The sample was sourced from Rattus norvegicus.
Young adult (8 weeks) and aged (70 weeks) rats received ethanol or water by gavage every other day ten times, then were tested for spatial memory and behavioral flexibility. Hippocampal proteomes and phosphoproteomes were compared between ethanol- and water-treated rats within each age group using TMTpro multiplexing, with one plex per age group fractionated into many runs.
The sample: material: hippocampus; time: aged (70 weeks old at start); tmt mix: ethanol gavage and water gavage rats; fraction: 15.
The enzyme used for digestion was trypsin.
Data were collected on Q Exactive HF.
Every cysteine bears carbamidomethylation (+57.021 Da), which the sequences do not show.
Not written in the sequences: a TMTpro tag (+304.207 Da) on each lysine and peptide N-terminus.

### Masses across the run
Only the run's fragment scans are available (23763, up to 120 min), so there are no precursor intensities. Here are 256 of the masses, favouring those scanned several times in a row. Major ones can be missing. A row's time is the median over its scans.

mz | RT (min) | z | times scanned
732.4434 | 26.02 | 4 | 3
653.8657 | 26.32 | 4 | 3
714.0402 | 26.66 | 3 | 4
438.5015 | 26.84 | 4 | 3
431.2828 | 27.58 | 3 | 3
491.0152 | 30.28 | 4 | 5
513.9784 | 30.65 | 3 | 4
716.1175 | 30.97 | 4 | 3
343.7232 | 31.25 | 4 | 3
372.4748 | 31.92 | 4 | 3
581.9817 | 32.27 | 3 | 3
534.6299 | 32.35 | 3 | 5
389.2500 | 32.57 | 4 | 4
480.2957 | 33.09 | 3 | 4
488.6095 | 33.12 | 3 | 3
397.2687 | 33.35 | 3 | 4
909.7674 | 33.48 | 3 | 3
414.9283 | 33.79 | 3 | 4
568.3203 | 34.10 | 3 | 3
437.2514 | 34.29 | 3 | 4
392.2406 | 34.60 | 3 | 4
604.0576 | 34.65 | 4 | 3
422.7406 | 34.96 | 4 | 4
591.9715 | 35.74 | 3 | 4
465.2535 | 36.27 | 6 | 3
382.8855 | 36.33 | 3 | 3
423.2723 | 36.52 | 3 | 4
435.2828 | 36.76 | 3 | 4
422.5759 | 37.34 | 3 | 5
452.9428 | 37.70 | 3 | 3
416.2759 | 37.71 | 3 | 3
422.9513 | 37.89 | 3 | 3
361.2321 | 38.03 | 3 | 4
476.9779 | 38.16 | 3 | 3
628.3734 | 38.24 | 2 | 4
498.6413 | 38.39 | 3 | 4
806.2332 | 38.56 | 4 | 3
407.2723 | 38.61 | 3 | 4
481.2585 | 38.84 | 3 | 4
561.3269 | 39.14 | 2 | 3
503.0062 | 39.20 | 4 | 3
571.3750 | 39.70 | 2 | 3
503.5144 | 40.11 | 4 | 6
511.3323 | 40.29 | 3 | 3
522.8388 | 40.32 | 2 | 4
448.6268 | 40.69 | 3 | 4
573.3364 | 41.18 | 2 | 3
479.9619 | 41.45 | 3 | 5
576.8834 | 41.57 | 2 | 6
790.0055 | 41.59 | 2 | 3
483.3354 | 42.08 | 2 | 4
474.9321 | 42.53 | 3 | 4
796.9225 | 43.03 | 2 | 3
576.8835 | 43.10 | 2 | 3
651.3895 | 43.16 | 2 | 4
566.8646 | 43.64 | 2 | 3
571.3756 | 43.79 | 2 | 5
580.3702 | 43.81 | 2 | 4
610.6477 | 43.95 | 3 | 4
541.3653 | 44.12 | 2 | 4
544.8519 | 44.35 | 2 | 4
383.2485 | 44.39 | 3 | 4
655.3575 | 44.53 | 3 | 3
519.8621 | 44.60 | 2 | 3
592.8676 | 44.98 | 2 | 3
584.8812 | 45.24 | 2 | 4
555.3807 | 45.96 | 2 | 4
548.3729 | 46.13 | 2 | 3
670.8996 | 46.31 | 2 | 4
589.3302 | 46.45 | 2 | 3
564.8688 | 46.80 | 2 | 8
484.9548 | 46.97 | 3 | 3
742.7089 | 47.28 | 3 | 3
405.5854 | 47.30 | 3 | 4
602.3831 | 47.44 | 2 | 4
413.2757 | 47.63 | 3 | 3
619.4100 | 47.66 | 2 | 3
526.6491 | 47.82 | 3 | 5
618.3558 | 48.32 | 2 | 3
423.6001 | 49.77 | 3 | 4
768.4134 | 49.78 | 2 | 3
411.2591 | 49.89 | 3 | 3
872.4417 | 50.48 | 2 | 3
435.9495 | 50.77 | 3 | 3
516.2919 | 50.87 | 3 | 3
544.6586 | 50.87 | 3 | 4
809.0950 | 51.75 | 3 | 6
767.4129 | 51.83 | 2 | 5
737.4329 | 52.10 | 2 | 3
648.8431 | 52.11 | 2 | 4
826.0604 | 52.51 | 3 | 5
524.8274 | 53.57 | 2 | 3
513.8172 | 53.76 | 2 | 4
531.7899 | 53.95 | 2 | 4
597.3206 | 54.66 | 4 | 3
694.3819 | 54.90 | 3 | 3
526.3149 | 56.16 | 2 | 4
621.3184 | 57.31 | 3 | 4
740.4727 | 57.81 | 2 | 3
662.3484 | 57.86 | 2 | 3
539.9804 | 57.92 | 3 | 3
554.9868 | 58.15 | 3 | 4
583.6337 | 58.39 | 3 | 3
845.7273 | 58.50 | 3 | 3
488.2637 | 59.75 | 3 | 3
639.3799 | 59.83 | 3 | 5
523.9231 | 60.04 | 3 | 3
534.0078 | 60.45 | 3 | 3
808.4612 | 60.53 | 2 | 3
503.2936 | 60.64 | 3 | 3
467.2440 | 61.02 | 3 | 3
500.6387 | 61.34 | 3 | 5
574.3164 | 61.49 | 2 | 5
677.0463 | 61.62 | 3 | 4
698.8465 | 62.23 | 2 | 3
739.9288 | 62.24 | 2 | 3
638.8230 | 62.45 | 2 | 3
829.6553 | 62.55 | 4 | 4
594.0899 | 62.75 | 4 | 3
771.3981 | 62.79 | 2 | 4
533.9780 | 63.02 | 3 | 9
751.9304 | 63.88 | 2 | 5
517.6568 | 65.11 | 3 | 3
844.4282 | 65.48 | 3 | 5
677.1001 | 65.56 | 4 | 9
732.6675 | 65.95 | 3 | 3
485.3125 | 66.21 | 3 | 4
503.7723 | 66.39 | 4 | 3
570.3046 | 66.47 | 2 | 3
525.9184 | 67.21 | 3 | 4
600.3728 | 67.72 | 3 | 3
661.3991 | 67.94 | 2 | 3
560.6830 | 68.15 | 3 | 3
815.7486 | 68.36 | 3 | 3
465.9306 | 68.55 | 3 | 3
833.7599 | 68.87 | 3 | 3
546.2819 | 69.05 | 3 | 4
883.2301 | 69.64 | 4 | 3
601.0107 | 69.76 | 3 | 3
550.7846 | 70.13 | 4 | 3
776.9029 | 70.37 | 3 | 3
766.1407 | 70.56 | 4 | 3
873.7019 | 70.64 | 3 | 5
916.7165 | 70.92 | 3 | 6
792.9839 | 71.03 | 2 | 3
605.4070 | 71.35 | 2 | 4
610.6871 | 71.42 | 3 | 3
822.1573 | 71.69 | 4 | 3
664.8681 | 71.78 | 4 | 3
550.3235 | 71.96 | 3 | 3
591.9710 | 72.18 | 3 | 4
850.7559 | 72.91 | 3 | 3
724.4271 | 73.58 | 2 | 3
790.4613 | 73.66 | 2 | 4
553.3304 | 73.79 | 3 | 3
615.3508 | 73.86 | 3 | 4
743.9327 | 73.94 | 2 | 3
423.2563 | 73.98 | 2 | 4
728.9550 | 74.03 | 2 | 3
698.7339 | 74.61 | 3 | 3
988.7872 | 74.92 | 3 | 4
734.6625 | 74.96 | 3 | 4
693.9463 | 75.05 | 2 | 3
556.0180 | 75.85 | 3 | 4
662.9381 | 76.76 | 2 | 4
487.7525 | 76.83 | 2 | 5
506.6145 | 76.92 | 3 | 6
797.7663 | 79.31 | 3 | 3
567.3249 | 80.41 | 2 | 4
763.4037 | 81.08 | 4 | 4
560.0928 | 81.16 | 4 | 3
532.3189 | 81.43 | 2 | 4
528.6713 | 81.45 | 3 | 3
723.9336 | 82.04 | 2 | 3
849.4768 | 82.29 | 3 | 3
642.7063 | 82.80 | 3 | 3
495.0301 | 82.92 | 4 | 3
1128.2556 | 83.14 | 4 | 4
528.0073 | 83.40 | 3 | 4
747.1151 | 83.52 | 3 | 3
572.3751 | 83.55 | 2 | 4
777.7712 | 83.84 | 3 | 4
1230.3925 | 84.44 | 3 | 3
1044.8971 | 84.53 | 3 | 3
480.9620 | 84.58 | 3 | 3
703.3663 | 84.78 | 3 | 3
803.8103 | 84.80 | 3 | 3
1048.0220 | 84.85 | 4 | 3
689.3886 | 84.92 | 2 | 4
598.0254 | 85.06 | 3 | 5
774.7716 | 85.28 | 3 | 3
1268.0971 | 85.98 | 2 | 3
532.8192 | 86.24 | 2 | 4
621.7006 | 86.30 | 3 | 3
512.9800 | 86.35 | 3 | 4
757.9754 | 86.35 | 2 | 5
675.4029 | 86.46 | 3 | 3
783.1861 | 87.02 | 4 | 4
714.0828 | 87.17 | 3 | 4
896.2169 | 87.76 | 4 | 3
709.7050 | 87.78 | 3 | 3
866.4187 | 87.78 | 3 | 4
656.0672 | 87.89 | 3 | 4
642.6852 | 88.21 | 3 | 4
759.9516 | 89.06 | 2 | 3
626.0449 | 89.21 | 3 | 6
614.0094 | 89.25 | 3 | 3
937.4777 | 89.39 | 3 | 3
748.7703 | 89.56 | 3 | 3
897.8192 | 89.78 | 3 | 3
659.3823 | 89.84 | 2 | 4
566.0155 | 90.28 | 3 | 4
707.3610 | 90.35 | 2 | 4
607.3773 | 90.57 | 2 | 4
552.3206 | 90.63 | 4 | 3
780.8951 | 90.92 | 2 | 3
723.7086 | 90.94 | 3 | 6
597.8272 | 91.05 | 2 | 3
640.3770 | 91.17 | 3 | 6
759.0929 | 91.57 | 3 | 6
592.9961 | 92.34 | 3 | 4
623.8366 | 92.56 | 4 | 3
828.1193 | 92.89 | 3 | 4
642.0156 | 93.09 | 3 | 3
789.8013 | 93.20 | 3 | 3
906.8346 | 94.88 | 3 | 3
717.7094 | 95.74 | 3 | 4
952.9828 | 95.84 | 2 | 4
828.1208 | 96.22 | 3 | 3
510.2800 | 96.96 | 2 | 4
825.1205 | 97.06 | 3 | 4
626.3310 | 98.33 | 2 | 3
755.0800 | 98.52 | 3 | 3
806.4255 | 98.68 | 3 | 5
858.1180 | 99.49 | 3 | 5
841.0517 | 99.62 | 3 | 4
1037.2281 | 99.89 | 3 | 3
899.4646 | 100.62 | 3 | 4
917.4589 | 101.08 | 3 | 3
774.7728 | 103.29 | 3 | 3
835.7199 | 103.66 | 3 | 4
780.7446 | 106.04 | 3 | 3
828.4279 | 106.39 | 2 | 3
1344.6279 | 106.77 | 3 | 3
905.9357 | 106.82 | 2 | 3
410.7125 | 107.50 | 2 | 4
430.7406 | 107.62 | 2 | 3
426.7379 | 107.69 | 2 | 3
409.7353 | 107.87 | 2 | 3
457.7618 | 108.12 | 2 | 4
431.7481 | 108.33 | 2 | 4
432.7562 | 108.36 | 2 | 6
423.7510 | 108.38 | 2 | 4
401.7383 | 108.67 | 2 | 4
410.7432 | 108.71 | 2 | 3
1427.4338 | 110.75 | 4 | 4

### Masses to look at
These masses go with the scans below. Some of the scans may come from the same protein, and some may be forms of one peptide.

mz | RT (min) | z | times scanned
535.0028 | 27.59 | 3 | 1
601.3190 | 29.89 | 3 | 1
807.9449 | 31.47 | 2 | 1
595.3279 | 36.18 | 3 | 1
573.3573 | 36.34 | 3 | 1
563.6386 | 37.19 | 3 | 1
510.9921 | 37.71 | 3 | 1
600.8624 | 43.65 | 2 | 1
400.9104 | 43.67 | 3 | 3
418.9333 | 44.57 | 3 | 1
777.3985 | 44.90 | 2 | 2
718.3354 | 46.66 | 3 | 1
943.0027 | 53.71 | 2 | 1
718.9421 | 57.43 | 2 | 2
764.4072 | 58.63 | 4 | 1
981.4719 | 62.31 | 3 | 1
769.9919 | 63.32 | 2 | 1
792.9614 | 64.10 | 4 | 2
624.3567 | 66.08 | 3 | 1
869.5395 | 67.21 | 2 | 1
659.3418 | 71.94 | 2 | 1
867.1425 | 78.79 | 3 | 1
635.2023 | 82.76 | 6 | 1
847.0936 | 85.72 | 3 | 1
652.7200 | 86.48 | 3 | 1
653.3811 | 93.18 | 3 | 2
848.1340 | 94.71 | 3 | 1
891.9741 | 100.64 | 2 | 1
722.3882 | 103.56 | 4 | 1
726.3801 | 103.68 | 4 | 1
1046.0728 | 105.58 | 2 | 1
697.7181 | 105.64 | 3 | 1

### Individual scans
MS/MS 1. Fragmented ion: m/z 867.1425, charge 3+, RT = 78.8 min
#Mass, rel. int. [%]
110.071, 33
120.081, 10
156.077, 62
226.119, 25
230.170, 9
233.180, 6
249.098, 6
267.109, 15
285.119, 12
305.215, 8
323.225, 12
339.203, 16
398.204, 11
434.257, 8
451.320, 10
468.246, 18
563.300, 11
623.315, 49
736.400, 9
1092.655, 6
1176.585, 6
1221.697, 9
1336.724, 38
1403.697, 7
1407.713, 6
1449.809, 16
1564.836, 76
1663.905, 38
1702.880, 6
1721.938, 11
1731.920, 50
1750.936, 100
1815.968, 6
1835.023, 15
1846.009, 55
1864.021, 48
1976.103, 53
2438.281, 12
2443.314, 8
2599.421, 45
Candidates, best first:
1) EEPKEDIDVSILPQLEH, 0.99
Source protein: Gamma-aminobutyric acid type B receptor subunit 1 (Gabbr1, Q9Z0U4)
Peak labels: 156.077 [y_1], 285.119 [y_2], 398.204 [y_3], 623.315 [y_5], 736.400 [y_6], 434.257 [b_1], 563.300 [b_2], 1092.655 [b_4], 1221.697 [b_5], 1336.724 [b_6], 1449.809 [b_7], 1564.836 [b_8], 1663.905 [b_9], 1750.936 [b_10], 1864.021 [b_11], 267.109 [y_2-H2O], 1846.009 [b_11-H2O], 2599.421 [precursor], 226.119 [internal PQ], 339.203 [internal LPQ], 468.246 [internal PQLE], 110.071 [imm(H)], 305.215 [tag ion]

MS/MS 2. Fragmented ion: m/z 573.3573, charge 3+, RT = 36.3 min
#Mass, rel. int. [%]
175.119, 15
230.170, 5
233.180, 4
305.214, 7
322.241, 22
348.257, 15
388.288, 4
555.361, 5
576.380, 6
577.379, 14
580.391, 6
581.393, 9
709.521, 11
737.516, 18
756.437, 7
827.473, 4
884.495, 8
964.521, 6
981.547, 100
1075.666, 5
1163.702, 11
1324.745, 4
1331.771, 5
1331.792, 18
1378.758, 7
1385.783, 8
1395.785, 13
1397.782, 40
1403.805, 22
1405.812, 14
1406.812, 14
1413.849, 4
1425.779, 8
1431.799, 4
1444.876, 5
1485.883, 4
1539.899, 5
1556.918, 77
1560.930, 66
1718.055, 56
Candidates, best first:
1) KPGAGGSPALVR, 0.99
Source protein: MAP7 domain-containing protein 1 (Map7d1, A0A8I5ZM56)
Peak labels: 175.119 [y_1], 555.361 [y_5], 756.437 [y_8], 827.473 [y_9], 884.495 [y_10], 981.547 [y_11], 737.516 [b_1], 1163.702 [b_7], 1331.792 [b_9], 1444.876 [b_10], 964.521 [y_11-NH3], 709.521 [a_1], 1718.055 [precursor], 305.214 [tag ion]

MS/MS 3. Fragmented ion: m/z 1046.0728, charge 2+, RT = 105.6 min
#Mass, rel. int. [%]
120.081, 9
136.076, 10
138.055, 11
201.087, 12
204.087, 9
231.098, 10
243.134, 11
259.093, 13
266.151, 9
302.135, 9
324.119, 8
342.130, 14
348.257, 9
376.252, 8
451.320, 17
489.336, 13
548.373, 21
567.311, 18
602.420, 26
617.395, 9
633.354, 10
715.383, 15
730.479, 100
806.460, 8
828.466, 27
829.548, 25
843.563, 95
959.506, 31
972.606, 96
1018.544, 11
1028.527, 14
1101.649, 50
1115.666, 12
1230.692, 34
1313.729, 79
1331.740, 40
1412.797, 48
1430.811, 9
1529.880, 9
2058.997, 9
Candidates, best first:
1) ALLQIEEETVVTEAEL, 0.99
Source protein: LIM domain 7 (Lmo7, A0ABK0LVK8)
Peak labels: 376.252 [b_1], 489.336 [b_2], 602.420 [b_3], 730.479 [b_4], 843.563 [b_5], 972.606 [b_6], 1101.649 [b_7], 1230.692 [b_8], 1331.740 [b_9], 1430.811 [b_10], 1529.880 [b_11], 243.134 [y_2-H2O], 1313.729 [b_9-H2O], 1412.797 [b_10-H2O], 348.257 [a_1], 201.087 [internal EA], 231.098 [internal ET], 259.093 [internal EE], 302.135 [internal TEA]

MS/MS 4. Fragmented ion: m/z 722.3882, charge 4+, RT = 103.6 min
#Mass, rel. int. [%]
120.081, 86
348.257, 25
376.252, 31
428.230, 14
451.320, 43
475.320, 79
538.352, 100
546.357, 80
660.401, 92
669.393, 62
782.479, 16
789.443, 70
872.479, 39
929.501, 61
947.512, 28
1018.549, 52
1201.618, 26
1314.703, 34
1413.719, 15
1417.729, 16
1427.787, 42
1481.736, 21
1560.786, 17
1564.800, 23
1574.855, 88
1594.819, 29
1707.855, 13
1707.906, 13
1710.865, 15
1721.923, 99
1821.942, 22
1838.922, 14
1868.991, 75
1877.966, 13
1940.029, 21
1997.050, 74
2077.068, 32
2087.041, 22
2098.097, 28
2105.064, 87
Candidates, best first:
1) AVANETGAFFFLINGPEIMSK and a sodium ion in place of a proton (+21.982 Da), position not fixed by the fragments, 0.90
Source protein: Transitional endoplasmic reticulum ATPase (Vcp, P46462)
Peak labels: 451.320 [y_1], 538.352 [y_2], 669.393 [y_3], 782.479 [y_4], 1201.618 [y_8], 1314.703 [y_9], 1427.787 [y_10], 1574.855 [y_11], 1721.923 [y_12], 1868.991 [y_13], 1940.029 [y_14], 1997.050 [y_15], 2098.097 [y_16], 376.252 [b_1], 475.320 [b_2], 546.357 [b_3], 660.401 [b_4], 789.443 [b_5], 947.512 [b_7], 1018.549 [b_8], 2105.064 [b_17], 872.479 [b_6-H2O], 929.501 [b_7-H2O], 2087.041 [b_17-H2O], 348.257 [a_1], 2077.068 [a_17], 120.081 [imm(F)]

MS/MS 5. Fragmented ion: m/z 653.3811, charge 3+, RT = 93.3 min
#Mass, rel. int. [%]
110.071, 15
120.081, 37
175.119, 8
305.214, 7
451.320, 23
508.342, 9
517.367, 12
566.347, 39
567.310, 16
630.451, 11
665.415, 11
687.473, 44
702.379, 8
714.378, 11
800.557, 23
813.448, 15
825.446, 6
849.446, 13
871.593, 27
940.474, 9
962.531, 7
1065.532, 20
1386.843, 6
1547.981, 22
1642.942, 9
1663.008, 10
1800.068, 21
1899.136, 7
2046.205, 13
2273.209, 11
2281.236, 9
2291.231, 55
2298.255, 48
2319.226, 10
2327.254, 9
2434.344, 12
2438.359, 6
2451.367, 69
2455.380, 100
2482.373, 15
Candidates, best first:
1) VIIGLAFDCVDK, 0.99
Source protein: Nidogen 1 (Nid1, F1LM84)
Peak labels: 451.320 [y_1], 566.347 [y_2], 665.415 [y_3], 825.446 [y_4], 940.474 [y_5], 517.367 [b_2], 630.451 [b_3], 687.473 [b_4], 800.557 [b_5], 871.593 [b_6], 120.081 [imm(F)], 305.214 [tag ion]

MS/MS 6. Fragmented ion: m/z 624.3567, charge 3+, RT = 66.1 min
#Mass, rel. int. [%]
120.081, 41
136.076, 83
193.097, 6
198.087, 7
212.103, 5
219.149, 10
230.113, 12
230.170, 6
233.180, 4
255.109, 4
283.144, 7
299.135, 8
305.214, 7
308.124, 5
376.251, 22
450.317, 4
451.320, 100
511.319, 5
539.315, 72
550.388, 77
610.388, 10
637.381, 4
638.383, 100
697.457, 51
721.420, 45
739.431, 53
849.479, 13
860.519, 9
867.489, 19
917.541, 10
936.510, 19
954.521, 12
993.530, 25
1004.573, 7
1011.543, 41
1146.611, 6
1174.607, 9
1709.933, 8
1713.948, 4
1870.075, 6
Candidates, best first:
1) AYVTQSGYFVK, 0.99
Source protein: ADP-ribosylhydrolase ARH1 (Adprh, Q02589)
Peak labels: 451.320 [y_1], 550.388 [y_2], 697.457 [y_3], 860.519 [y_4], 917.541 [y_5], 1004.573 [y_6], 376.251 [b_1], 539.315 [b_2], 638.383 [b_3], 739.431 [b_4], 867.489 [b_5], 954.521 [b_6], 1011.543 [b_7], 1174.607 [b_8], 721.420 [b_4-H2O], 849.479 [b_5-H2O], 936.510 [b_6-H2O], 993.530 [b_7-H2O], 511.319 [a_2], 610.388 [a_3], 1146.611 [a_8], 212.103 [internal TQ-H2O], 230.113 [internal TQ], 308.124 [internal SGY], 120.081 [imm(F)], 136.076 [imm(Y)], 305.214 [tag ion]

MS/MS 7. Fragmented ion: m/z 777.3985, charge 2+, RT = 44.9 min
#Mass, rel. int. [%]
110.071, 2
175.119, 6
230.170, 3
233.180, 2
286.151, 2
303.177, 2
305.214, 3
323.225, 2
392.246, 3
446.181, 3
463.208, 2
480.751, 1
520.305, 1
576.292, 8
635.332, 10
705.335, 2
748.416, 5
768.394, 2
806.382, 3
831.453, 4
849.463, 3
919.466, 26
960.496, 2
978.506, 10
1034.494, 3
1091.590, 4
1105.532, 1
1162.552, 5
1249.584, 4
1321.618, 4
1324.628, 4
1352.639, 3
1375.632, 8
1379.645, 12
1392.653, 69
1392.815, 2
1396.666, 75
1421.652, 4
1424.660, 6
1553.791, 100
Candidates, best first:
1) SGADLTEICQR, 0.99
Source protein: Transitional endoplasmic reticulum ATPase (Vcp, P46462)
Peak labels: 175.119 [y_1], 303.177 [y_2], 463.208 [y_3], 576.292 [y_4], 705.335 [y_5], 806.382 [y_6], 919.466 [y_7], 1034.494 [y_8], 1105.532 [y_9], 1162.552 [y_10], 392.246 [b_1], 520.305 [b_3], 635.332 [b_4], 748.416 [b_5], 849.463 [b_6], 978.506 [b_7], 1091.590 [b_8], 286.151 [y_2-NH3], 446.181 [y_3-NH3], 831.453 [b_6-H2O], 960.496 [b_7-H2O], 768.394 [precursor-H2O^2+], 1553.791 [precursor], 305.214 [tag ion]

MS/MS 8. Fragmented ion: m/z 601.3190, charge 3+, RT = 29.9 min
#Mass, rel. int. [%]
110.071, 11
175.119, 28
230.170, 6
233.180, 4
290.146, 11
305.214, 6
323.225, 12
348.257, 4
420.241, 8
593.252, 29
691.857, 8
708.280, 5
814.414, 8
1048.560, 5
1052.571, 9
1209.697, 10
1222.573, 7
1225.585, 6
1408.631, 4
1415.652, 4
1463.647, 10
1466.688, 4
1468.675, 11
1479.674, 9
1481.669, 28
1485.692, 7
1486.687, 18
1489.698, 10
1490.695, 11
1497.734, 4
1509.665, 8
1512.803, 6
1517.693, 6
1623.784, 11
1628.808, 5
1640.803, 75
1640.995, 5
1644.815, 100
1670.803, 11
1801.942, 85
Candidates, best first:
1) DLKEDSSEDR, 0.99
Source protein: Brevican core protein (Bcan, P55068)
Peak labels: 175.119 [y_1], 290.146 [y_2], 593.252 [y_5], 708.280 [y_6], 691.857 [y_9^2+], 420.241 [b_1], 1209.697 [b_5], 1512.803 [b_8], 814.414 [b_9^2+], 1801.942 [precursor], 305.214 [tag ion]

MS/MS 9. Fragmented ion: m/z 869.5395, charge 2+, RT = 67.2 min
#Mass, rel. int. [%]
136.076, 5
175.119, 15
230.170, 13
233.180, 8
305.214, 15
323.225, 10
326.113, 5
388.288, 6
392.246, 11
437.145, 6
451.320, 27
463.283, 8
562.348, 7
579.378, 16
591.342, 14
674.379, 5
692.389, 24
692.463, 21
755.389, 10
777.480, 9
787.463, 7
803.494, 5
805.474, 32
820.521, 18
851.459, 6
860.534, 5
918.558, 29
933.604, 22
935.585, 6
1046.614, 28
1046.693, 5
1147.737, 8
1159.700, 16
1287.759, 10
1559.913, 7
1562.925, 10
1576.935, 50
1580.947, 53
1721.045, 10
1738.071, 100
Candidates, best first:
1) SAQTILQLQK, 0.99
Source protein: Transmembrane and coiled-coil domain family 1 (Tmcc1, D3ZH14)
Peak labels: 451.320 [y_1], 579.378 [y_2], 692.463 [y_3], 820.521 [y_4], 933.604 [y_5], 1046.693 [y_6], 1147.737 [y_7], 392.246 [b_1], 463.283 [b_2], 591.342 [b_3], 692.389 [b_4], 805.474 [b_5], 918.558 [b_6], 1046.614 [b_7], 1159.700 [b_8], 1287.759 [b_9], 562.348 [y_2-NH3], 803.494 [y_4-NH3], 674.379 [b_4-H2O], 787.463 [b_5-H2O], 777.480 [a_5], 860.534 [precursor-H2O^2+], 1738.071 [precursor], 305.214 [tag ion]

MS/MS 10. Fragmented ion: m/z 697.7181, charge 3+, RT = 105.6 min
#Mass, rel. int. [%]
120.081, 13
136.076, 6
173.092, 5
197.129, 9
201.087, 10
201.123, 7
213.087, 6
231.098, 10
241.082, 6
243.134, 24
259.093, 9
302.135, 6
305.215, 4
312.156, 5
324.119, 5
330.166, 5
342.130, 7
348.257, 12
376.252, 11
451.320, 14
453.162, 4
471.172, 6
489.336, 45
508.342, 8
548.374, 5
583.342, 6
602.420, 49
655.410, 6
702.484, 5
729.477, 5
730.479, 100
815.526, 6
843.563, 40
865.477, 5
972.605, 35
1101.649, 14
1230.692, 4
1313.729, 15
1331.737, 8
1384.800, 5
The same neutral mass as scan 3, at another charge and at about the same time. The peaks in common include scan 3's b_2, b_3, b_4, b_5, b_6, b_7, b_8 and b_9.
Candidates, best first:
1) ALLQIEEETVVTEAEL, 0.99
Source protein: LIM domain 7 (Lmo7, A0ABK0LVK8)
Peak labels: 376.252 [b_1], 489.336 [b_2], 602.420 [b_3], 730.479 [b_4], 843.563 [b_5], 972.605 [b_6], 1101.649 [b_7], 1230.692 [b_8], 1331.737 [b_9], 243.134 [y_2-H2O], 1313.729 [b_9-H2O], 348.257 [a_1], 702.484 [a_4], 173.092 [internal EA-CO], 201.087 [internal EA], 201.123 [internal TV], 213.087 [internal ET-H2O], 231.098 [internal ET], 241.082 [internal EE-H2O], 259.093 [internal EE], 302.135 [internal TEA], 312.156 [internal ETV-H2O], 330.166 [internal ETV], 305.215 [tag ion]

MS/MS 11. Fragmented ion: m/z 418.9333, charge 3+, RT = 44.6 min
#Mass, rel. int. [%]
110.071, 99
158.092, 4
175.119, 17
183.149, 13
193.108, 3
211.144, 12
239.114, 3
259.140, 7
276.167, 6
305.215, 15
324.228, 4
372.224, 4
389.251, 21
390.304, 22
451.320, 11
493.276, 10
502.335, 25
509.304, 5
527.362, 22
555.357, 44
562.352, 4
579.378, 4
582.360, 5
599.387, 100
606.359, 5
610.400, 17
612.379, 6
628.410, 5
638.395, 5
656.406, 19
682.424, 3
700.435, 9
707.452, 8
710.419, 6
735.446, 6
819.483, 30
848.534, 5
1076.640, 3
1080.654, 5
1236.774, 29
Candidates, best first:
1) LHTPLLTR, 0.99
Source protein: Neuropilin-2 (Nrp2, O35276)
Peak labels: 175.119 [y_1], 276.167 [y_2], 389.251 [y_3], 502.335 [y_4], 599.387 [y_5], 700.435 [y_6], 555.357 [b_2], 656.406 [b_3], 158.092 [y_1-NH3], 259.140 [y_2-NH3], 372.224 [y_3-NH3], 582.360 [y_5-NH3], 682.424 [y_6-H2O], 819.483 [y_7-H2O], 638.395 [b_3-H2O], 735.446 [b_4-H2O], 848.534 [b_5-H2O], 390.304 [a_1], 527.362 [a_2], 628.410 [a_3], 183.149 [internal PL-CO], 211.144 [internal PL], 239.114 [internal HT], 324.228 [internal PLL], 110.071 [imm(H)], 305.215 [tag ion]

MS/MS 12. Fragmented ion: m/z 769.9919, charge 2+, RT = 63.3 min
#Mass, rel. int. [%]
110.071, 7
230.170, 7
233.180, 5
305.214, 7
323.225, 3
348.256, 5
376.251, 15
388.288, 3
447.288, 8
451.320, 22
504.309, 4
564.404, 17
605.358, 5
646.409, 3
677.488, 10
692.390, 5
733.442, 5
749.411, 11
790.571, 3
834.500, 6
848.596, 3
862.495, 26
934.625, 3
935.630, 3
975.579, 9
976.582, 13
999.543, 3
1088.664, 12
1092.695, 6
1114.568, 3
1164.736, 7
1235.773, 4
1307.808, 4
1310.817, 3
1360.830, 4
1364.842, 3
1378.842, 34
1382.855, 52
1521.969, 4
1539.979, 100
Candidates, best first:
1) AAGTSGLILK, 0.99
Source protein: Inositol-trisphosphate 3-kinase A (Itpka, P17105)
Peak labels: 451.320 [y_1], 564.404 [y_2], 677.488 [y_3], 790.571 [y_4], 934.625 [y_6], 1092.695 [y_8], 376.251 [b_1], 447.288 [b_2], 504.309 [b_3], 605.358 [b_4], 692.390 [b_5], 749.411 [b_6], 862.495 [b_7], 975.579 [b_8], 1088.664 [b_9], 348.256 [a_1], 834.500 [a_7], 305.214 [tag ion], 935.630 [y_6 13C]

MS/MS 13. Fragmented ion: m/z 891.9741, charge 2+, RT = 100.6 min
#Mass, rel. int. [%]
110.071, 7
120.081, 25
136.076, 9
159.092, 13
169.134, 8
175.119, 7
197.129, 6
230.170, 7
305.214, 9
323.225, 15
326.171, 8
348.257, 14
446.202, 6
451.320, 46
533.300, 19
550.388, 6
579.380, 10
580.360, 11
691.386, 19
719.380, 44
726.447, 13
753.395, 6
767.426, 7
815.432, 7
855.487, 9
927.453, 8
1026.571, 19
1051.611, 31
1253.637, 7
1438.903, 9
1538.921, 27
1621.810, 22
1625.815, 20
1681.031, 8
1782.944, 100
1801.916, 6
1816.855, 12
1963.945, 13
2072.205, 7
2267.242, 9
Candidates, best first:
1) ALIFSTDDFFFR, 0.60
2) something else, 0.40
Source protein: NEDD4 binding protein 2-like 1 (N4bp2l1, A0A0G2K1B7), if the peptide is right
Peak labels: 175.119 [y_1], 348.257 [a_1], 1782.944 [precursor], 120.081 [imm(F)], 305.214 [tag ion]

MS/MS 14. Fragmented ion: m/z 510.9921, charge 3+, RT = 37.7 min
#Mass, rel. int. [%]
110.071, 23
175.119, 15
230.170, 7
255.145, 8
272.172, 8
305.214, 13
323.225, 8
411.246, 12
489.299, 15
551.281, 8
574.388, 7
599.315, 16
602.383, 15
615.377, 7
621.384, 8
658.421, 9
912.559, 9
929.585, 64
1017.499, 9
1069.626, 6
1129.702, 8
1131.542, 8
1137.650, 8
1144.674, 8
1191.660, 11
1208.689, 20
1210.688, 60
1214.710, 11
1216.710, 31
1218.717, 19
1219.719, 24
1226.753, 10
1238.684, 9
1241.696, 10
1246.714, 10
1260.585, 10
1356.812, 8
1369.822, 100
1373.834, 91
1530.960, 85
Candidates, best first:
1) PSIPQKPR, 0.99
Source protein: Capping protein regulator and myosin 1 linker 1 (Carmil1, A0A8I6A2B1)
Peak labels: 175.119 [y_1], 272.172 [y_2], 929.585 [y_5], 1129.702 [y_7], 489.299 [b_2], 602.383 [b_3], 255.145 [y_2-NH3], 912.559 [y_5-NH3], 574.388 [a_3], 1530.960 [precursor], 305.214 [tag ion]

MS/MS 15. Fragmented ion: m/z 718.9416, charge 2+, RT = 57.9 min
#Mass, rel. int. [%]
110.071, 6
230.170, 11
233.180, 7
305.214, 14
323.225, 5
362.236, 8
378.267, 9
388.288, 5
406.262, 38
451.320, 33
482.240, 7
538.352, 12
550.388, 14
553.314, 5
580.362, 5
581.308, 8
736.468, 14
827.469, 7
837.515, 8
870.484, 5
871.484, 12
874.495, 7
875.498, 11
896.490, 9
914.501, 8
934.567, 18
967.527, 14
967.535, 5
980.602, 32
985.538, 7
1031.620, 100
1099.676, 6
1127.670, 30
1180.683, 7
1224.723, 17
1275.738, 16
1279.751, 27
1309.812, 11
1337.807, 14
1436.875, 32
Candidates, best first:
1) TPPTWVK, 0.99
Source protein: (Lyso)-N-acylphosphatidylethanolamine lipase (Abhd4, A0A8I6ADA8)
Peak labels: 451.320 [y_1], 550.388 [y_2], 736.468 [y_3], 837.515 [y_4], 934.567 [y_5], 1031.620 [y_6], 406.262 [b_1], 378.267 [a_1], 1436.875 [precursor], 482.240 [internal PPTW], 581.308 [internal PPTWV], 305.214 [tag ion]

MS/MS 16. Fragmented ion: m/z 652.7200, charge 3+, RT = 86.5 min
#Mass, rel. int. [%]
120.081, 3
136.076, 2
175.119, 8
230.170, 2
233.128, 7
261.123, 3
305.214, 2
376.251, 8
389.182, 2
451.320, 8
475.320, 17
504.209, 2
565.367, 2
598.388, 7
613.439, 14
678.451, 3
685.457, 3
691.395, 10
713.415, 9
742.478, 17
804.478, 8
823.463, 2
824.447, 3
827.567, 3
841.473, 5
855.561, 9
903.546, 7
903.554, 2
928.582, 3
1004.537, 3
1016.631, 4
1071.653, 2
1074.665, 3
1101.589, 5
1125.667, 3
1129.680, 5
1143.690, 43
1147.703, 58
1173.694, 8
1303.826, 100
Candidates, best first:
1) AVPLGLPYQDFK, 0.99
Source protein: non-specific serine/threonine protein kinase (Ttbk1, A0A8I5ZQS3)
Peak labels: 451.320 [y_1], 598.388 [y_2], 713.415 [y_3], 841.473 [y_4], 1004.537 [y_5], 1101.589 [y_6], 376.251 [b_1], 475.320 [b_2], 685.457 [b_4], 742.478 [b_5], 855.561 [b_6], 823.463 [y_4-H2O], 824.447 [y_4-NH3], 827.567 [a_6], 389.182 [internal PYQ], 504.209 [internal PYQD], 120.081 [imm(F)], 136.076 [imm(Y)], 305.214 [tag ion]
Probable second peptide in the scan: ALSDLVLLR, charge 2, m/z 652.42; its peaks: 175.119 [y_1], 613.439 [y_5], 691.395 [b_4], 804.478 [b_5], 903.546 [b_6], 928.582 [y_8], 1016.631 [b_7]

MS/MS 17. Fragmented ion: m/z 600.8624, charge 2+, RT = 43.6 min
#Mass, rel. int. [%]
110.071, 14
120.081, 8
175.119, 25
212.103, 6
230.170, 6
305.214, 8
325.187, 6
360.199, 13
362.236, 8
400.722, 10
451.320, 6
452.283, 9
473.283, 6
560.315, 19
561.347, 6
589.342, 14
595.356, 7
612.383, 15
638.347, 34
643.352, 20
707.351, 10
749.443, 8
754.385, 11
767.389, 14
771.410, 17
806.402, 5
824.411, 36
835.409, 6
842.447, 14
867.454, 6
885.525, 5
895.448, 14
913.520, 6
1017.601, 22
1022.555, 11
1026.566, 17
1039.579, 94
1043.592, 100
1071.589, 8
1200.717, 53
Candidates, best first:
1) FHPNLLR, 0.98
Source protein: Rap guanine nucleotide exchange factor 4 (Rapgef4, D3KR63)
Peak labels: 175.119 [y_1], 612.383 [y_5], 749.443 [y_6], 452.283 [b_1], 589.342 [b_2], 400.722 [b_4^2+], 913.520 [b_5], 595.356 [y_5-NH3], 561.347 [a_2], 885.525 [a_5], 1200.717 [precursor], 110.071 [imm(H)], 120.081 [imm(F)], 305.214 [tag ion]

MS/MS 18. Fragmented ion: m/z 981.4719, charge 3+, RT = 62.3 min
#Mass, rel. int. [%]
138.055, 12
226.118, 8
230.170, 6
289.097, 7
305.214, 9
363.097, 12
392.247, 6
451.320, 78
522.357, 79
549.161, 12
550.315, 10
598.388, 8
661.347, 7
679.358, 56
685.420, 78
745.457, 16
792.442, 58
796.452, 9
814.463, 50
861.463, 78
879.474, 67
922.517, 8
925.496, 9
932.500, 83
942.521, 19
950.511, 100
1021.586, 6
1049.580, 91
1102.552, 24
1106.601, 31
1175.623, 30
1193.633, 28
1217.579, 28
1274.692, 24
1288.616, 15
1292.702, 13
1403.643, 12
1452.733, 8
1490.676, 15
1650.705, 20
Candidates, best first:
1) SGTELSAVGSVCSDADCQEYAK, 0.99
Source protein: RCR-type E3 ubiquitin transferase (Mycbp2, A0A8I6A2N3)
Peak labels: 451.320 [y_1], 522.357 [y_2], 685.420 [y_3], 814.463 [y_4], 942.521 [y_5], 1102.552 [y_6], 1217.579 [y_7], 1288.616 [y_8], 1403.643 [y_9], 1490.676 [y_10], 1650.705 [y_11], 392.247 [b_1], 550.315 [b_3], 679.358 [b_4], 792.442 [b_5], 879.474 [b_6], 950.511 [b_7], 1049.580 [b_8], 1106.601 [b_9], 1193.633 [b_10], 1292.702 [b_11], 1452.733 [b_12], 796.452 [y_4-H2O], 925.496 [y_5-NH3], 661.347 [b_4-H2O], 861.463 [b_6-H2O], 932.500 [b_7-H2O], 1175.623 [b_10-H2O], 1274.692 [b_11-H2O], 922.517 [a_7], 1021.586 [a_8], 289.097 [internal CQ], 363.097 [internal CSD], 305.214 [tag ion]

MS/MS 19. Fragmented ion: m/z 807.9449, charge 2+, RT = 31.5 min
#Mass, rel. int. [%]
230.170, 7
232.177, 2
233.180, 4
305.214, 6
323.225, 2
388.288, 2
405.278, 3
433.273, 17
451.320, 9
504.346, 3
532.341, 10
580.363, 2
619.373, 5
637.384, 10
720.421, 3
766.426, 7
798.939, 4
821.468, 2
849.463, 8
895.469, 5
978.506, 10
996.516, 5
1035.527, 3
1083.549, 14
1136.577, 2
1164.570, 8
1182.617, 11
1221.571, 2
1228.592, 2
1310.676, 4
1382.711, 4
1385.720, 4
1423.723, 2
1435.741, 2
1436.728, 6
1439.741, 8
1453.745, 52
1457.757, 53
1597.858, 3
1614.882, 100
Candidates, best first:
1) QVSTEEGEK, 0.99
Source protein: Ras-related and estrogen-regulated growth inhibitor (Rerg, A6IMK1)
Peak labels: 451.320 [y_1], 580.363 [y_2], 637.384 [y_3], 766.426 [y_4], 895.469 [y_5], 996.516 [y_6], 1083.549 [y_7], 1182.617 [y_8], 433.273 [b_1], 532.341 [b_2], 619.373 [b_3], 720.421 [b_4], 849.463 [b_5], 978.506 [b_6], 1035.527 [b_7], 1164.570 [b_8], 405.278 [a_1], 504.346 [a_2], 821.468 [a_5], 1136.577 [a_8], 798.939 [precursor-H2O^2+], 1614.882 [precursor], 305.214 [tag ion]

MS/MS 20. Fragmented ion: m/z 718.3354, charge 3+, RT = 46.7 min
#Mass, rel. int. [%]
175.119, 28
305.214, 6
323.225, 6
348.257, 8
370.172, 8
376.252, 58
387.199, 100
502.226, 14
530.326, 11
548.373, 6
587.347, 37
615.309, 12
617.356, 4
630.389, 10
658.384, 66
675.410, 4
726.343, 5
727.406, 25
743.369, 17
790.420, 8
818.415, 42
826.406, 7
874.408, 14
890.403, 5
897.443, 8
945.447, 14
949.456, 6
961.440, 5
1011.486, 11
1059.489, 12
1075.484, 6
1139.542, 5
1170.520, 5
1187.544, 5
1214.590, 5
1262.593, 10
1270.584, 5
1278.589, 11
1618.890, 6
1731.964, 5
Candidates, best first:
1) APGGACM(ox)QNAMQLDPDR as its M+1 isotope, 0.98
Source protein: ADP-ribosylhydrolase ARH1 (Adprh, Q02589)
Peak labels: 175.119 [y_1], 387.199 [y_3], 502.226 [y_4], 615.309 [y_5], 743.369 [y_6], 874.408 [y_7], 945.447 [y_8], 1059.489 [y_9], 1187.544 [y_10], 376.252 [b_1], 530.326 [b_3], 587.347 [b_4], 658.384 [b_5], 818.415 [b_6], 1278.589 [b_10], 370.172 [y_3-NH3], 726.343 [y_6-NH3], 1170.520 [y_10-NH3], 1270.584 [y_11-CH4SO], 1214.590 [b_10-CH4SO], 348.257 [a_1], 630.389 [a_5], 790.420 [a_6], 305.214 [tag ion]

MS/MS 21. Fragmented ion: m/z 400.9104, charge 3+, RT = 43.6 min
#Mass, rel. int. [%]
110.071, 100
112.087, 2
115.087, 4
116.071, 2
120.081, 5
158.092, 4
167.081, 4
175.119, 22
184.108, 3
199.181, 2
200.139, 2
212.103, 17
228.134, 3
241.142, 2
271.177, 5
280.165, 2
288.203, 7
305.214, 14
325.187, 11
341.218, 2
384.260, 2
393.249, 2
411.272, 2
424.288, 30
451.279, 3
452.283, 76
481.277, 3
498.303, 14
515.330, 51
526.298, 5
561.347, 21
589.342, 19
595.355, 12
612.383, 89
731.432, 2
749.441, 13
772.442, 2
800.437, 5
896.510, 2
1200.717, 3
The same neutral mass as scan 17, at another charge and at about the same time. The peaks in common include scan 17's b_1, b_2, y_1, y_5 and y_6.
Candidates, best first:
1) FHPNLLR, 0.99
Source protein: Rap guanine nucleotide exchange factor 4 (Rapgef4, D3KR63)
Peak labels: 175.119 [y_1], 288.203 [y_2], 515.330 [y_4], 612.383 [y_5], 749.441 [y_6], 452.283 [b_1], 589.342 [b_2], 800.437 [b_4], 158.092 [y_1-NH3], 271.177 [y_2-NH3], 384.260 [y_3-NH3], 498.303 [y_4-NH3], 595.355 [y_5-NH3], 424.288 [a_1], 561.347 [a_2], 772.442 [a_4], 1200.717 [precursor], 184.108 [internal PN-CO], 200.139 [internal NL-CO], 212.103 [internal PN], 228.134 [internal NL], 325.187 [internal PNL], 341.218 [internal NLL], 110.071 [imm(H)], 112.087 [imm(R-NH3)], 120.081 [imm(F)], 305.214 [tag ion]

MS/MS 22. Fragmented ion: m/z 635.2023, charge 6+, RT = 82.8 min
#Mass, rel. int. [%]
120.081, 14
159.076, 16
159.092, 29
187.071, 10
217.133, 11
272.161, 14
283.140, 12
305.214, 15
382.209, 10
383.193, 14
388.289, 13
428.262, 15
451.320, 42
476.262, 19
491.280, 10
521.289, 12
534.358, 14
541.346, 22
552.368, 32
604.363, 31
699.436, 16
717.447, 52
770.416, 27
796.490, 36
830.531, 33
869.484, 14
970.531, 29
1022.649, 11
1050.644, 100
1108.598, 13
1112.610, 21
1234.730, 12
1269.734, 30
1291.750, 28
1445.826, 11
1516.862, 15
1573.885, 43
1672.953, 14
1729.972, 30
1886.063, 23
Candidates, best first:
1) SEPKPSGPGAGVGVGLVAPGAGVTAVTSPFTK as its M+1 isotope, 0.90
Source protein: non-specific serine/threonine protein kinase (Ttbk1, A0A8I5ZQS3)
Peak labels: 451.320 [y_1], 552.368 [y_2], 699.436 [y_3], 796.490 [y_4], 521.289 [b_2], 1050.644 [b_4], 1234.730 [b_6], 1291.750 [b_7], 1445.826 [b_9], 1516.862 [b_10], 1573.885 [b_11], 1672.953 [b_12], 1729.972 [b_13], 1886.063 [b_15], 534.358 [y_2-H2O], 1022.649 [a_4], 272.161 [internal VTA], 283.140 [internal GPGA], 382.209 [internal PGAGV], 120.081 [imm(F)], 305.214 [tag ion]

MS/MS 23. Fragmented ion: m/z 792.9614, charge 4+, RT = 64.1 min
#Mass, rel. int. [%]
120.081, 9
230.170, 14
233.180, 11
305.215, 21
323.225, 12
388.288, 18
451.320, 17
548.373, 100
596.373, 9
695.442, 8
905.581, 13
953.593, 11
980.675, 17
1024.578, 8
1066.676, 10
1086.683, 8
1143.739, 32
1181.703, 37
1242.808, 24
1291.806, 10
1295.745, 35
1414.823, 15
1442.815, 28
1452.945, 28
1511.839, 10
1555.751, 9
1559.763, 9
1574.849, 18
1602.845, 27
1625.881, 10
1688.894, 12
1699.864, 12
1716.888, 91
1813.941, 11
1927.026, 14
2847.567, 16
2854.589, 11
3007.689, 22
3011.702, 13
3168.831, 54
Candidates, best first:
1) SKELDNFCNPIVYKPK, 0.99
Source protein: Heat shock 70 kDa protein 4L (Hspa4l, F7F2F3)
Peak labels: 451.320 [y_1], 548.373 [y_2], 980.675 [y_3], 1143.739 [y_4], 1242.808 [y_5], 1452.945 [y_7], 953.593 [b_3], 1066.676 [b_4], 1181.703 [b_5], 1295.745 [b_6], 1442.815 [b_7], 1602.845 [b_8], 1716.888 [b_9], 1813.941 [b_10], 1927.026 [b_11], 1699.864 [b_9-NH3], 1414.823 [a_7], 1574.849 [a_8], 1688.894 [a_9], 3168.831 [precursor], 596.373 [internal YK], 695.442 [internal VYK], 905.581 [internal PIVYK], 120.081 [imm(F)], 305.215 [tag ion]

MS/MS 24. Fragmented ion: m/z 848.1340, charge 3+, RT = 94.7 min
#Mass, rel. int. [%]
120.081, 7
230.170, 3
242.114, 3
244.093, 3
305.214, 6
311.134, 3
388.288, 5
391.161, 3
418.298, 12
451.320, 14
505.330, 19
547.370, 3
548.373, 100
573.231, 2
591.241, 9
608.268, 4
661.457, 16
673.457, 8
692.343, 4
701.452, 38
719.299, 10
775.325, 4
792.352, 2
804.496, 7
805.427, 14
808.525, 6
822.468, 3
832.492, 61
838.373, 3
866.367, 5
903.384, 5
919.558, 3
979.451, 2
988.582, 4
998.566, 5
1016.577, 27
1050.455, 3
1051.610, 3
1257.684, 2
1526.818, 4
Candidates, best first:
1) LSPVMPSPGSSFDQFLPK, 0.99
Source protein: LIM domain 7 (Lmo7, A0ABK0LVK8)
Peak labels: 451.320 [y_1], 548.373 [y_2], 661.457 [y_3], 808.525 [y_4], 1051.610 [y_6], 1526.818 [y_11], 418.298 [b_1], 505.330 [b_2], 701.452 [b_4], 832.492 [b_5], 1016.577 [b_7], 1257.684 [b_10], 919.558 [y_5-NH3], 998.566 [b_7-H2O], 673.457 [a_4], 804.496 [a_5], 988.582 [a_7], 242.114 [internal SPG], 244.093 [internal DQ], 391.161 [internal FDQ], 591.241 [internal PGSSFD], 120.081 [imm(F)], 305.214 [tag ion]

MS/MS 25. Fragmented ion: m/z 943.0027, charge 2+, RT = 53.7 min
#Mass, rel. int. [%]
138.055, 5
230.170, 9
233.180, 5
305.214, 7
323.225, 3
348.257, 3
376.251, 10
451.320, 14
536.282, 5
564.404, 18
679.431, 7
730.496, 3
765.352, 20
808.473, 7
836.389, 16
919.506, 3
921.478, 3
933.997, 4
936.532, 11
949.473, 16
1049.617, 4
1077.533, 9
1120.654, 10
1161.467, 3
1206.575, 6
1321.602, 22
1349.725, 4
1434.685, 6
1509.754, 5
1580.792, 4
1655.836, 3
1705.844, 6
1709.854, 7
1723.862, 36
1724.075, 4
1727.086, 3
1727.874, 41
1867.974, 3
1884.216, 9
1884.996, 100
Candidates, best first:
1) ACGGDAIQEDLK, 0.99
Source protein: Capping protein regulator and myosin 1 linker 1 (Carmil1, A0A8I6A2B1)
Peak labels: 451.320 [y_1], 564.404 [y_2], 679.431 [y_3], 808.473 [y_4], 936.532 [y_5], 1049.617 [y_6], 1120.654 [y_7], 1349.725 [y_10], 1509.754 [y_11], 376.251 [b_1], 536.282 [b_2], 765.352 [b_5], 836.389 [b_6], 949.473 [b_7], 1077.533 [b_8], 1206.575 [b_9], 1321.602 [b_10], 1434.685 [b_11], 919.506 [y_5-NH3], 348.257 [a_1], 921.478 [a_7], 933.997 [precursor-H2O^2+], 1884.996 [precursor], 305.214 [tag ion]

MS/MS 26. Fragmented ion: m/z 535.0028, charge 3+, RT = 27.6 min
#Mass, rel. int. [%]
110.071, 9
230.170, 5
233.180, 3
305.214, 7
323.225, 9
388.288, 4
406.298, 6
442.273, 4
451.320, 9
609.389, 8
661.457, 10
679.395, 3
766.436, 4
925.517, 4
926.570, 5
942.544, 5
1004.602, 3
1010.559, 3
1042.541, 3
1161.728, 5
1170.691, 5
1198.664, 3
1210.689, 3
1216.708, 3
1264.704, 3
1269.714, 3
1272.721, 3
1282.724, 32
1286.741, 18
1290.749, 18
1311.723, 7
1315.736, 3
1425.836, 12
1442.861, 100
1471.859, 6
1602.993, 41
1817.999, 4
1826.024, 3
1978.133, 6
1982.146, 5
Candidates, best first:
1) HSLSGRPLK, 0.90
Source protein: Heterogeneous nuclear ribonucleoprotein M (Hnrnpm, Q62826)
Peak labels: 451.320 [y_1], 661.457 [y_3], 1161.728 [y_8], 442.273 [b_1], 942.544 [b_6], 925.517 [b_6-NH3], 1602.993 [precursor], 110.071 [imm(H)], 305.214 [tag ion]

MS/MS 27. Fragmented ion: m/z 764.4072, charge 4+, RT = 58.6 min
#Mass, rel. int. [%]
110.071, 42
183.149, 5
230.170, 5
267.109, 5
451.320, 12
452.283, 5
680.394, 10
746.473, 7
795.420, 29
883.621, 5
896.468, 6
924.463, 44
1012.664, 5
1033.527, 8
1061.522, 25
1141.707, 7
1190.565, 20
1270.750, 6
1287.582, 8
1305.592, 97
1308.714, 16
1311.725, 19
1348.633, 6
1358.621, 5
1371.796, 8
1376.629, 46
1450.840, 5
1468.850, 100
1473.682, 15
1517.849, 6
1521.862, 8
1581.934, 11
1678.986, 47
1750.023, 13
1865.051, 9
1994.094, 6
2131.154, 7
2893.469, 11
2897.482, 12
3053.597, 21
Candidates, best first:
1) FLDDEHEDAPLPTEEEKK, 0.99
Source protein: Rap guanine nucleotide exchange factor 4 (Rapgef4, D3KR63)
Peak labels: 451.320 [y_1], 883.621 [y_2], 1012.664 [y_3], 1141.707 [y_4], 1270.750 [y_5], 1371.796 [y_6], 1468.850 [y_7], 1581.934 [y_8], 1678.986 [y_9], 1750.023 [y_10], 1865.051 [y_11], 1994.094 [y_12], 2131.154 [y_13], 452.283 [b_1], 680.394 [b_3], 795.420 [b_4], 924.463 [b_5], 1061.522 [b_6], 1190.565 [b_7], 1305.592 [b_8], 1376.629 [b_9], 1473.682 [b_10], 1450.840 [y_7-H2O], 1287.582 [b_8-H2O], 1358.621 [b_9-H2O], 896.468 [a_5], 1033.527 [a_6], 1348.633 [a_9], 267.109 [internal EH], 110.071 [imm(H)]

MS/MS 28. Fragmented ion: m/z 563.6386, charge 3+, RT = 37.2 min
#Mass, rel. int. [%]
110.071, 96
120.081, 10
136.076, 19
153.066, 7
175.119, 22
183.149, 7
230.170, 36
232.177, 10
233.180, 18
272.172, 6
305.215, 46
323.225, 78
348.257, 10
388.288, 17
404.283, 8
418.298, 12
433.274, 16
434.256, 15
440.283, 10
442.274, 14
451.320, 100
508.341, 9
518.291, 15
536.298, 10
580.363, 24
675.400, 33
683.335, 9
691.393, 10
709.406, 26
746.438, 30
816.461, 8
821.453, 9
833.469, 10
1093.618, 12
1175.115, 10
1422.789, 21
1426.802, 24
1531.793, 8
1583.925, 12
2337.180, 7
Candidates, best first:
1) QELASM(ox)EEK, 0.99
Source protein: Transmembrane and coiled-coil domain family 1 (Tmcc1, D3ZH14)
Peak labels: 451.320 [y_1], 580.363 [y_2], 709.406 [y_3], 433.274 [b_1], 675.400 [b_3], 746.438 [b_4], 833.469 [b_5], 691.393 [y_3-H2O], 305.215 [tag ion]

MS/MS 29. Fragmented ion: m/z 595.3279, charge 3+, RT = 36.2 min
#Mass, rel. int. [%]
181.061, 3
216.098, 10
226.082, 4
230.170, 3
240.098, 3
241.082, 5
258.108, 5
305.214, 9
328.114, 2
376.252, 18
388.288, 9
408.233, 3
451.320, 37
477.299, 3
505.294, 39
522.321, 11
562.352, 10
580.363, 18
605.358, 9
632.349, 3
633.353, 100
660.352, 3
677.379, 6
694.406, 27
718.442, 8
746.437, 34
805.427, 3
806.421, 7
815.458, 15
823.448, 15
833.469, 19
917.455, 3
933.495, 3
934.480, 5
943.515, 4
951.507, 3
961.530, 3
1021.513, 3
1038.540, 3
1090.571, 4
Candidates, best first:
1) AEQLSQENEK, 0.99
Source protein: Sperm antigen with calponin homology and coiled-coil domains 1 (Specc1, A0A0G2K5D7)
Peak labels: 451.320 [y_1], 580.363 [y_2], 694.406 [y_3], 823.448 [y_4], 951.507 [y_5], 1038.540 [y_6], 376.252 [b_1], 505.294 [b_2], 633.353 [b_3], 746.437 [b_4], 833.469 [b_5], 961.530 [b_6], 1090.571 [b_7], 562.352 [y_2-H2O], 677.379 [y_3-NH3], 806.421 [y_4-NH3], 933.495 [y_5-H2O], 934.480 [y_5-NH3], 1021.513 [y_6-NH3], 815.458 [b_5-H2O], 943.515 [b_6-H2O], 477.299 [a_2], 605.358 [a_3], 718.442 [a_4], 216.098 [internal SQ], 240.098 [internal EQ-H2O], 258.108 [internal EQ], 305.214 [tag ion]

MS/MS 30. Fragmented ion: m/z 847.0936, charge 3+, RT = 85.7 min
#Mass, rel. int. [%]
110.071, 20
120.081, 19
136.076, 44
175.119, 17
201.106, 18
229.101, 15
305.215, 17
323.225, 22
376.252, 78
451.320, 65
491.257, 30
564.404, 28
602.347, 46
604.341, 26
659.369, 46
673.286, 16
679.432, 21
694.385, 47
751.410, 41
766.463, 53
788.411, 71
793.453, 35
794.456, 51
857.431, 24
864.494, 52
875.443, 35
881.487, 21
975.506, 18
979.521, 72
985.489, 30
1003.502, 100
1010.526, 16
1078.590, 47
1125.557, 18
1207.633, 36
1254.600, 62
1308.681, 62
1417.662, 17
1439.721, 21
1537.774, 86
Candidates, best first:
1) APEGESQPMTEVDLFISTQR, 0.99
Source protein: Amyloid-beta A4 precursor protein-binding family A member 1 (Apba1, O35430)
Peak labels: 175.119 [y_1], 491.257 [y_4], 604.341 [y_5], 751.410 [y_6], 864.494 [y_7], 979.521 [y_8], 1078.590 [y_9], 1207.633 [y_10], 1308.681 [y_11], 1439.721 [y_12], 376.252 [b_1], 602.347 [b_3], 659.369 [b_4], 788.411 [b_5], 875.443 [b_6], 1003.502 [b_7], 857.431 [b_6-H2O], 985.489 [b_7-H2O], 975.506 [a_7], 201.106 [internal PM-CO], 229.101 [internal PM], 673.286 [internal PMTEVD], 120.081 [imm(F)], 305.215 [tag ion]
Probable second peptide in the scan: GQGFVSEDEYLEISDIK, charge 3, m/z 846.45; its peaks: 451.320 [y_1], 564.404 [y_2], 679.432 [y_3], 694.385 [b_4], 766.463 [y_4], 793.453 [b_5]

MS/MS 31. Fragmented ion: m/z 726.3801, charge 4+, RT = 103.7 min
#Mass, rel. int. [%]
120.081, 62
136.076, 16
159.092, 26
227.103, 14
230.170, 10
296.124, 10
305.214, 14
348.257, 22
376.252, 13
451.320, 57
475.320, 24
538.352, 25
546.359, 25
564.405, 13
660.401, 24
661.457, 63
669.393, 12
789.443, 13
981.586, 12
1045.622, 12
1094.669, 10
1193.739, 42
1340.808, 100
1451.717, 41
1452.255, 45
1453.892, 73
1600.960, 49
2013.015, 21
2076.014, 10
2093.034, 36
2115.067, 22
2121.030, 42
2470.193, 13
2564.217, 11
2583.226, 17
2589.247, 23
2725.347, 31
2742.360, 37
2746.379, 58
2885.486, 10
Compared with scan 4, the neutral mass is about 15.97 Da heavier. Shared peaks include scan 4's b_1, b_2, b_3, b_4, b_5, y_1, y_2 and y_3. Shifted by that mass: scan 4's b_17 to 2121.030, y_15 to 2013.015.
Candidates, best first:
1) AVANETGAFFFLINGPEIMSK with a calcium ion in place of two protons (+37.947 Da) (unlocalised), 0.90
Source protein: Transitional endoplasmic reticulum ATPase (Vcp, P46462)
Peak labels: 451.320 [y_1], 538.352 [y_2], 669.393 [y_3], 2013.015 [y_15], 376.252 [b_1], 475.320 [b_2], 546.359 [b_3], 660.401 [b_4], 789.443 [b_5], 2121.030 [b_17], 348.257 [a_1], 2093.034 [a_17], 120.081 [imm(F)], 305.214 [tag ion]

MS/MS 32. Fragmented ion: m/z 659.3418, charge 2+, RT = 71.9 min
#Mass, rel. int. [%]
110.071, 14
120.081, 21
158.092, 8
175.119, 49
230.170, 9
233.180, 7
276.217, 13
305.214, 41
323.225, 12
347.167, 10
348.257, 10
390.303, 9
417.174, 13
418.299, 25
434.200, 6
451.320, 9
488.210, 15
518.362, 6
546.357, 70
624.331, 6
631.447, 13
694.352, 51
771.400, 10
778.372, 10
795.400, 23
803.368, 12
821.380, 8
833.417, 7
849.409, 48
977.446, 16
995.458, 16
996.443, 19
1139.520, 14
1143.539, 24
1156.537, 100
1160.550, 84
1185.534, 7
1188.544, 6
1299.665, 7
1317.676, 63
Candidates, best first:
1) W(diox)TFLSGDR, 0.90
Source protein: Brevican core protein (Bcan, P55068)
Peak labels: 175.119 [y_1], 347.167 [y_3], 434.200 [y_4], 694.352 [y_6], 795.400 [y_7], 624.331 [b_2], 771.400 [b_3], 158.092 [y_1-NH3], 417.174 [y_4-NH3], 778.372 [y_7-NH3], 1317.676 [precursor], 120.081 [imm(F)], 305.214 [tag ion]

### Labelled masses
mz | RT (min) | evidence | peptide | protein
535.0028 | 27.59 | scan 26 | HSLSGRPLK | Hnrnpm
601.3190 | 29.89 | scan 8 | DLKEDSSEDR | Bcan
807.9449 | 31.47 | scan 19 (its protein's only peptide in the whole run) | QVSTEEGEK | Rerg (rests on one peptide)
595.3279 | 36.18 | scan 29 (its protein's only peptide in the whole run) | AEQLSQENEK | Specc1 (rests on one peptide)
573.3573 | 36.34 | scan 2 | KPGAGGSPALVR | Map7d1
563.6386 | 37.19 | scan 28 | QELASM(ox)EEK | Tmcc1
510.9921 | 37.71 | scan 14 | PSIPQKPR | Carmil1
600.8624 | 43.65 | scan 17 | FHPNLLR | Rapgef4
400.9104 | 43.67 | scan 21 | FHPNLLR | Rapgef4
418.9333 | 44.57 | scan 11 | LHTPLLTR | Nrp2
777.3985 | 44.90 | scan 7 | SGADLTEICQR | Vcp
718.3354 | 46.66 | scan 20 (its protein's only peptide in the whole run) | APGGACM(ox)QNAMQLDPDR as its M+1 isotope | Adprh (rests on one peptide)
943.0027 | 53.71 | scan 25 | ACGGDAIQEDLK | Carmil1
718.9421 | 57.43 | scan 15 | TPPTWVK | Abhd4
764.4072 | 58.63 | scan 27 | FLDDEHEDAPLPTEEEKK | Rapgef4
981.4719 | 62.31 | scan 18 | SGTELSAVGSVCSDADCQEYAK | Mycbp2
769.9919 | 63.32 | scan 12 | AAGTSGLILK | Itpka
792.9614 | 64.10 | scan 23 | SKELDNFCNPIVYKPK | Hspa4l
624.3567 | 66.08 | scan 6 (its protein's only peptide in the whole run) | AYVTQSGYFVK | Adprh (rests on one peptide)
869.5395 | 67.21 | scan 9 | SAQTILQLQK | Tmcc1
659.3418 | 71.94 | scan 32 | W(diox)TFLSGDR | Bcan
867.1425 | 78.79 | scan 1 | EEPKEDIDVSILPQLEH | Gabbr1
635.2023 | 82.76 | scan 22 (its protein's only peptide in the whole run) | SEPKPSGPGAGVGVGLVAPGAGVTAVTSPFTK as its M+1 isotope | Ttbk1 (rests on one peptide)
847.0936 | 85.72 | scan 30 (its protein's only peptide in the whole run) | APEGESQPMTEVDLFISTQR | Apba1 (rests on one peptide)
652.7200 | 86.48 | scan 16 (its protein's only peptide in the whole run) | AVPLGLPYQDFK | Ttbk1 (rests on one peptide)
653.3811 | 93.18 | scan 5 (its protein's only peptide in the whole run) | VIIGLAFDCVDK | Nid1 (rests on one peptide)
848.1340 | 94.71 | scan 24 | LSPVMPSPGSSFDQFLPK | Lmo7
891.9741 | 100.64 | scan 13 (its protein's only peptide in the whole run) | ALIFSTDDFFFR (uncertain) | N4bp2l1, if the peptide is right (rests on one peptide)
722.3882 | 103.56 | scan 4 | AVANETGAFFFLINGPEIMSK plus a sodium ion in place of a proton (+21.982 Da), site not determined | Vcp
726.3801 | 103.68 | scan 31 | AVANETGAFFFLINGPEIMSK and a calcium ion in place of two protons (+37.947 Da), position not fixed by the fragments | Vcp
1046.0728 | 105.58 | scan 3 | ALLQIEEETVVTEAEL | Lmo7
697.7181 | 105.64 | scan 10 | ALLQIEEETVVTEAEL | Lmo7

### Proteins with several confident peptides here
- Scans 3, 10 and 24: 2 peptides of LIM domain 7 (Lmo7, A0ABK0LVK8). These scans cover residues 354-371 and 1701-1716 of its 1716 residues.
- Scans 4, 7 and 31: 2 peptides of Transitional endoplasmic reticulum ATPase (Vcp, P46462). These scans cover residues 257-277 and 683-693 of its 806 residues.
- Scans 6 and 20: 2 peptides of ADP-ribosylhydrolase ARH1 (Adprh, Q02589). These scans cover residues 103-119 and 209-219 of its 362 residues.
- Scans 8 and 32: 2 peptides of Brevican core protein (Bcan, P55068). These scans cover residues 24-33 and 78-85 of its 883 residues.
- Scans 9 and 28: 2 peptides of Transmembrane and coiled-coil domain family 1 (Tmcc1, D3ZH14). These scans cover residues 328-337 and 568-576 of its 693 residues.
- Scans 14 and 25: 2 peptides of Capping protein regulator and myosin 1 linker 1 (Carmil1, A0A8I6A2B1). These scans cover residues 707-718 and 1273-1280 of its 1423 residues.
- Scans 16 and 22: 2 peptides of non-specific serine/threonine protein kinase (Ttbk1, A0A8I5ZQS3). These scans cover residues 772-783 and 979-1010 of its 1400 residues.
- Scans 17, 21 and 27: 2 peptides of Rap guanine nucleotide exchange factor 4 (Rapgef4, D3KR63). These scans cover residues 47-53 and 289-306 of its 1011 residues.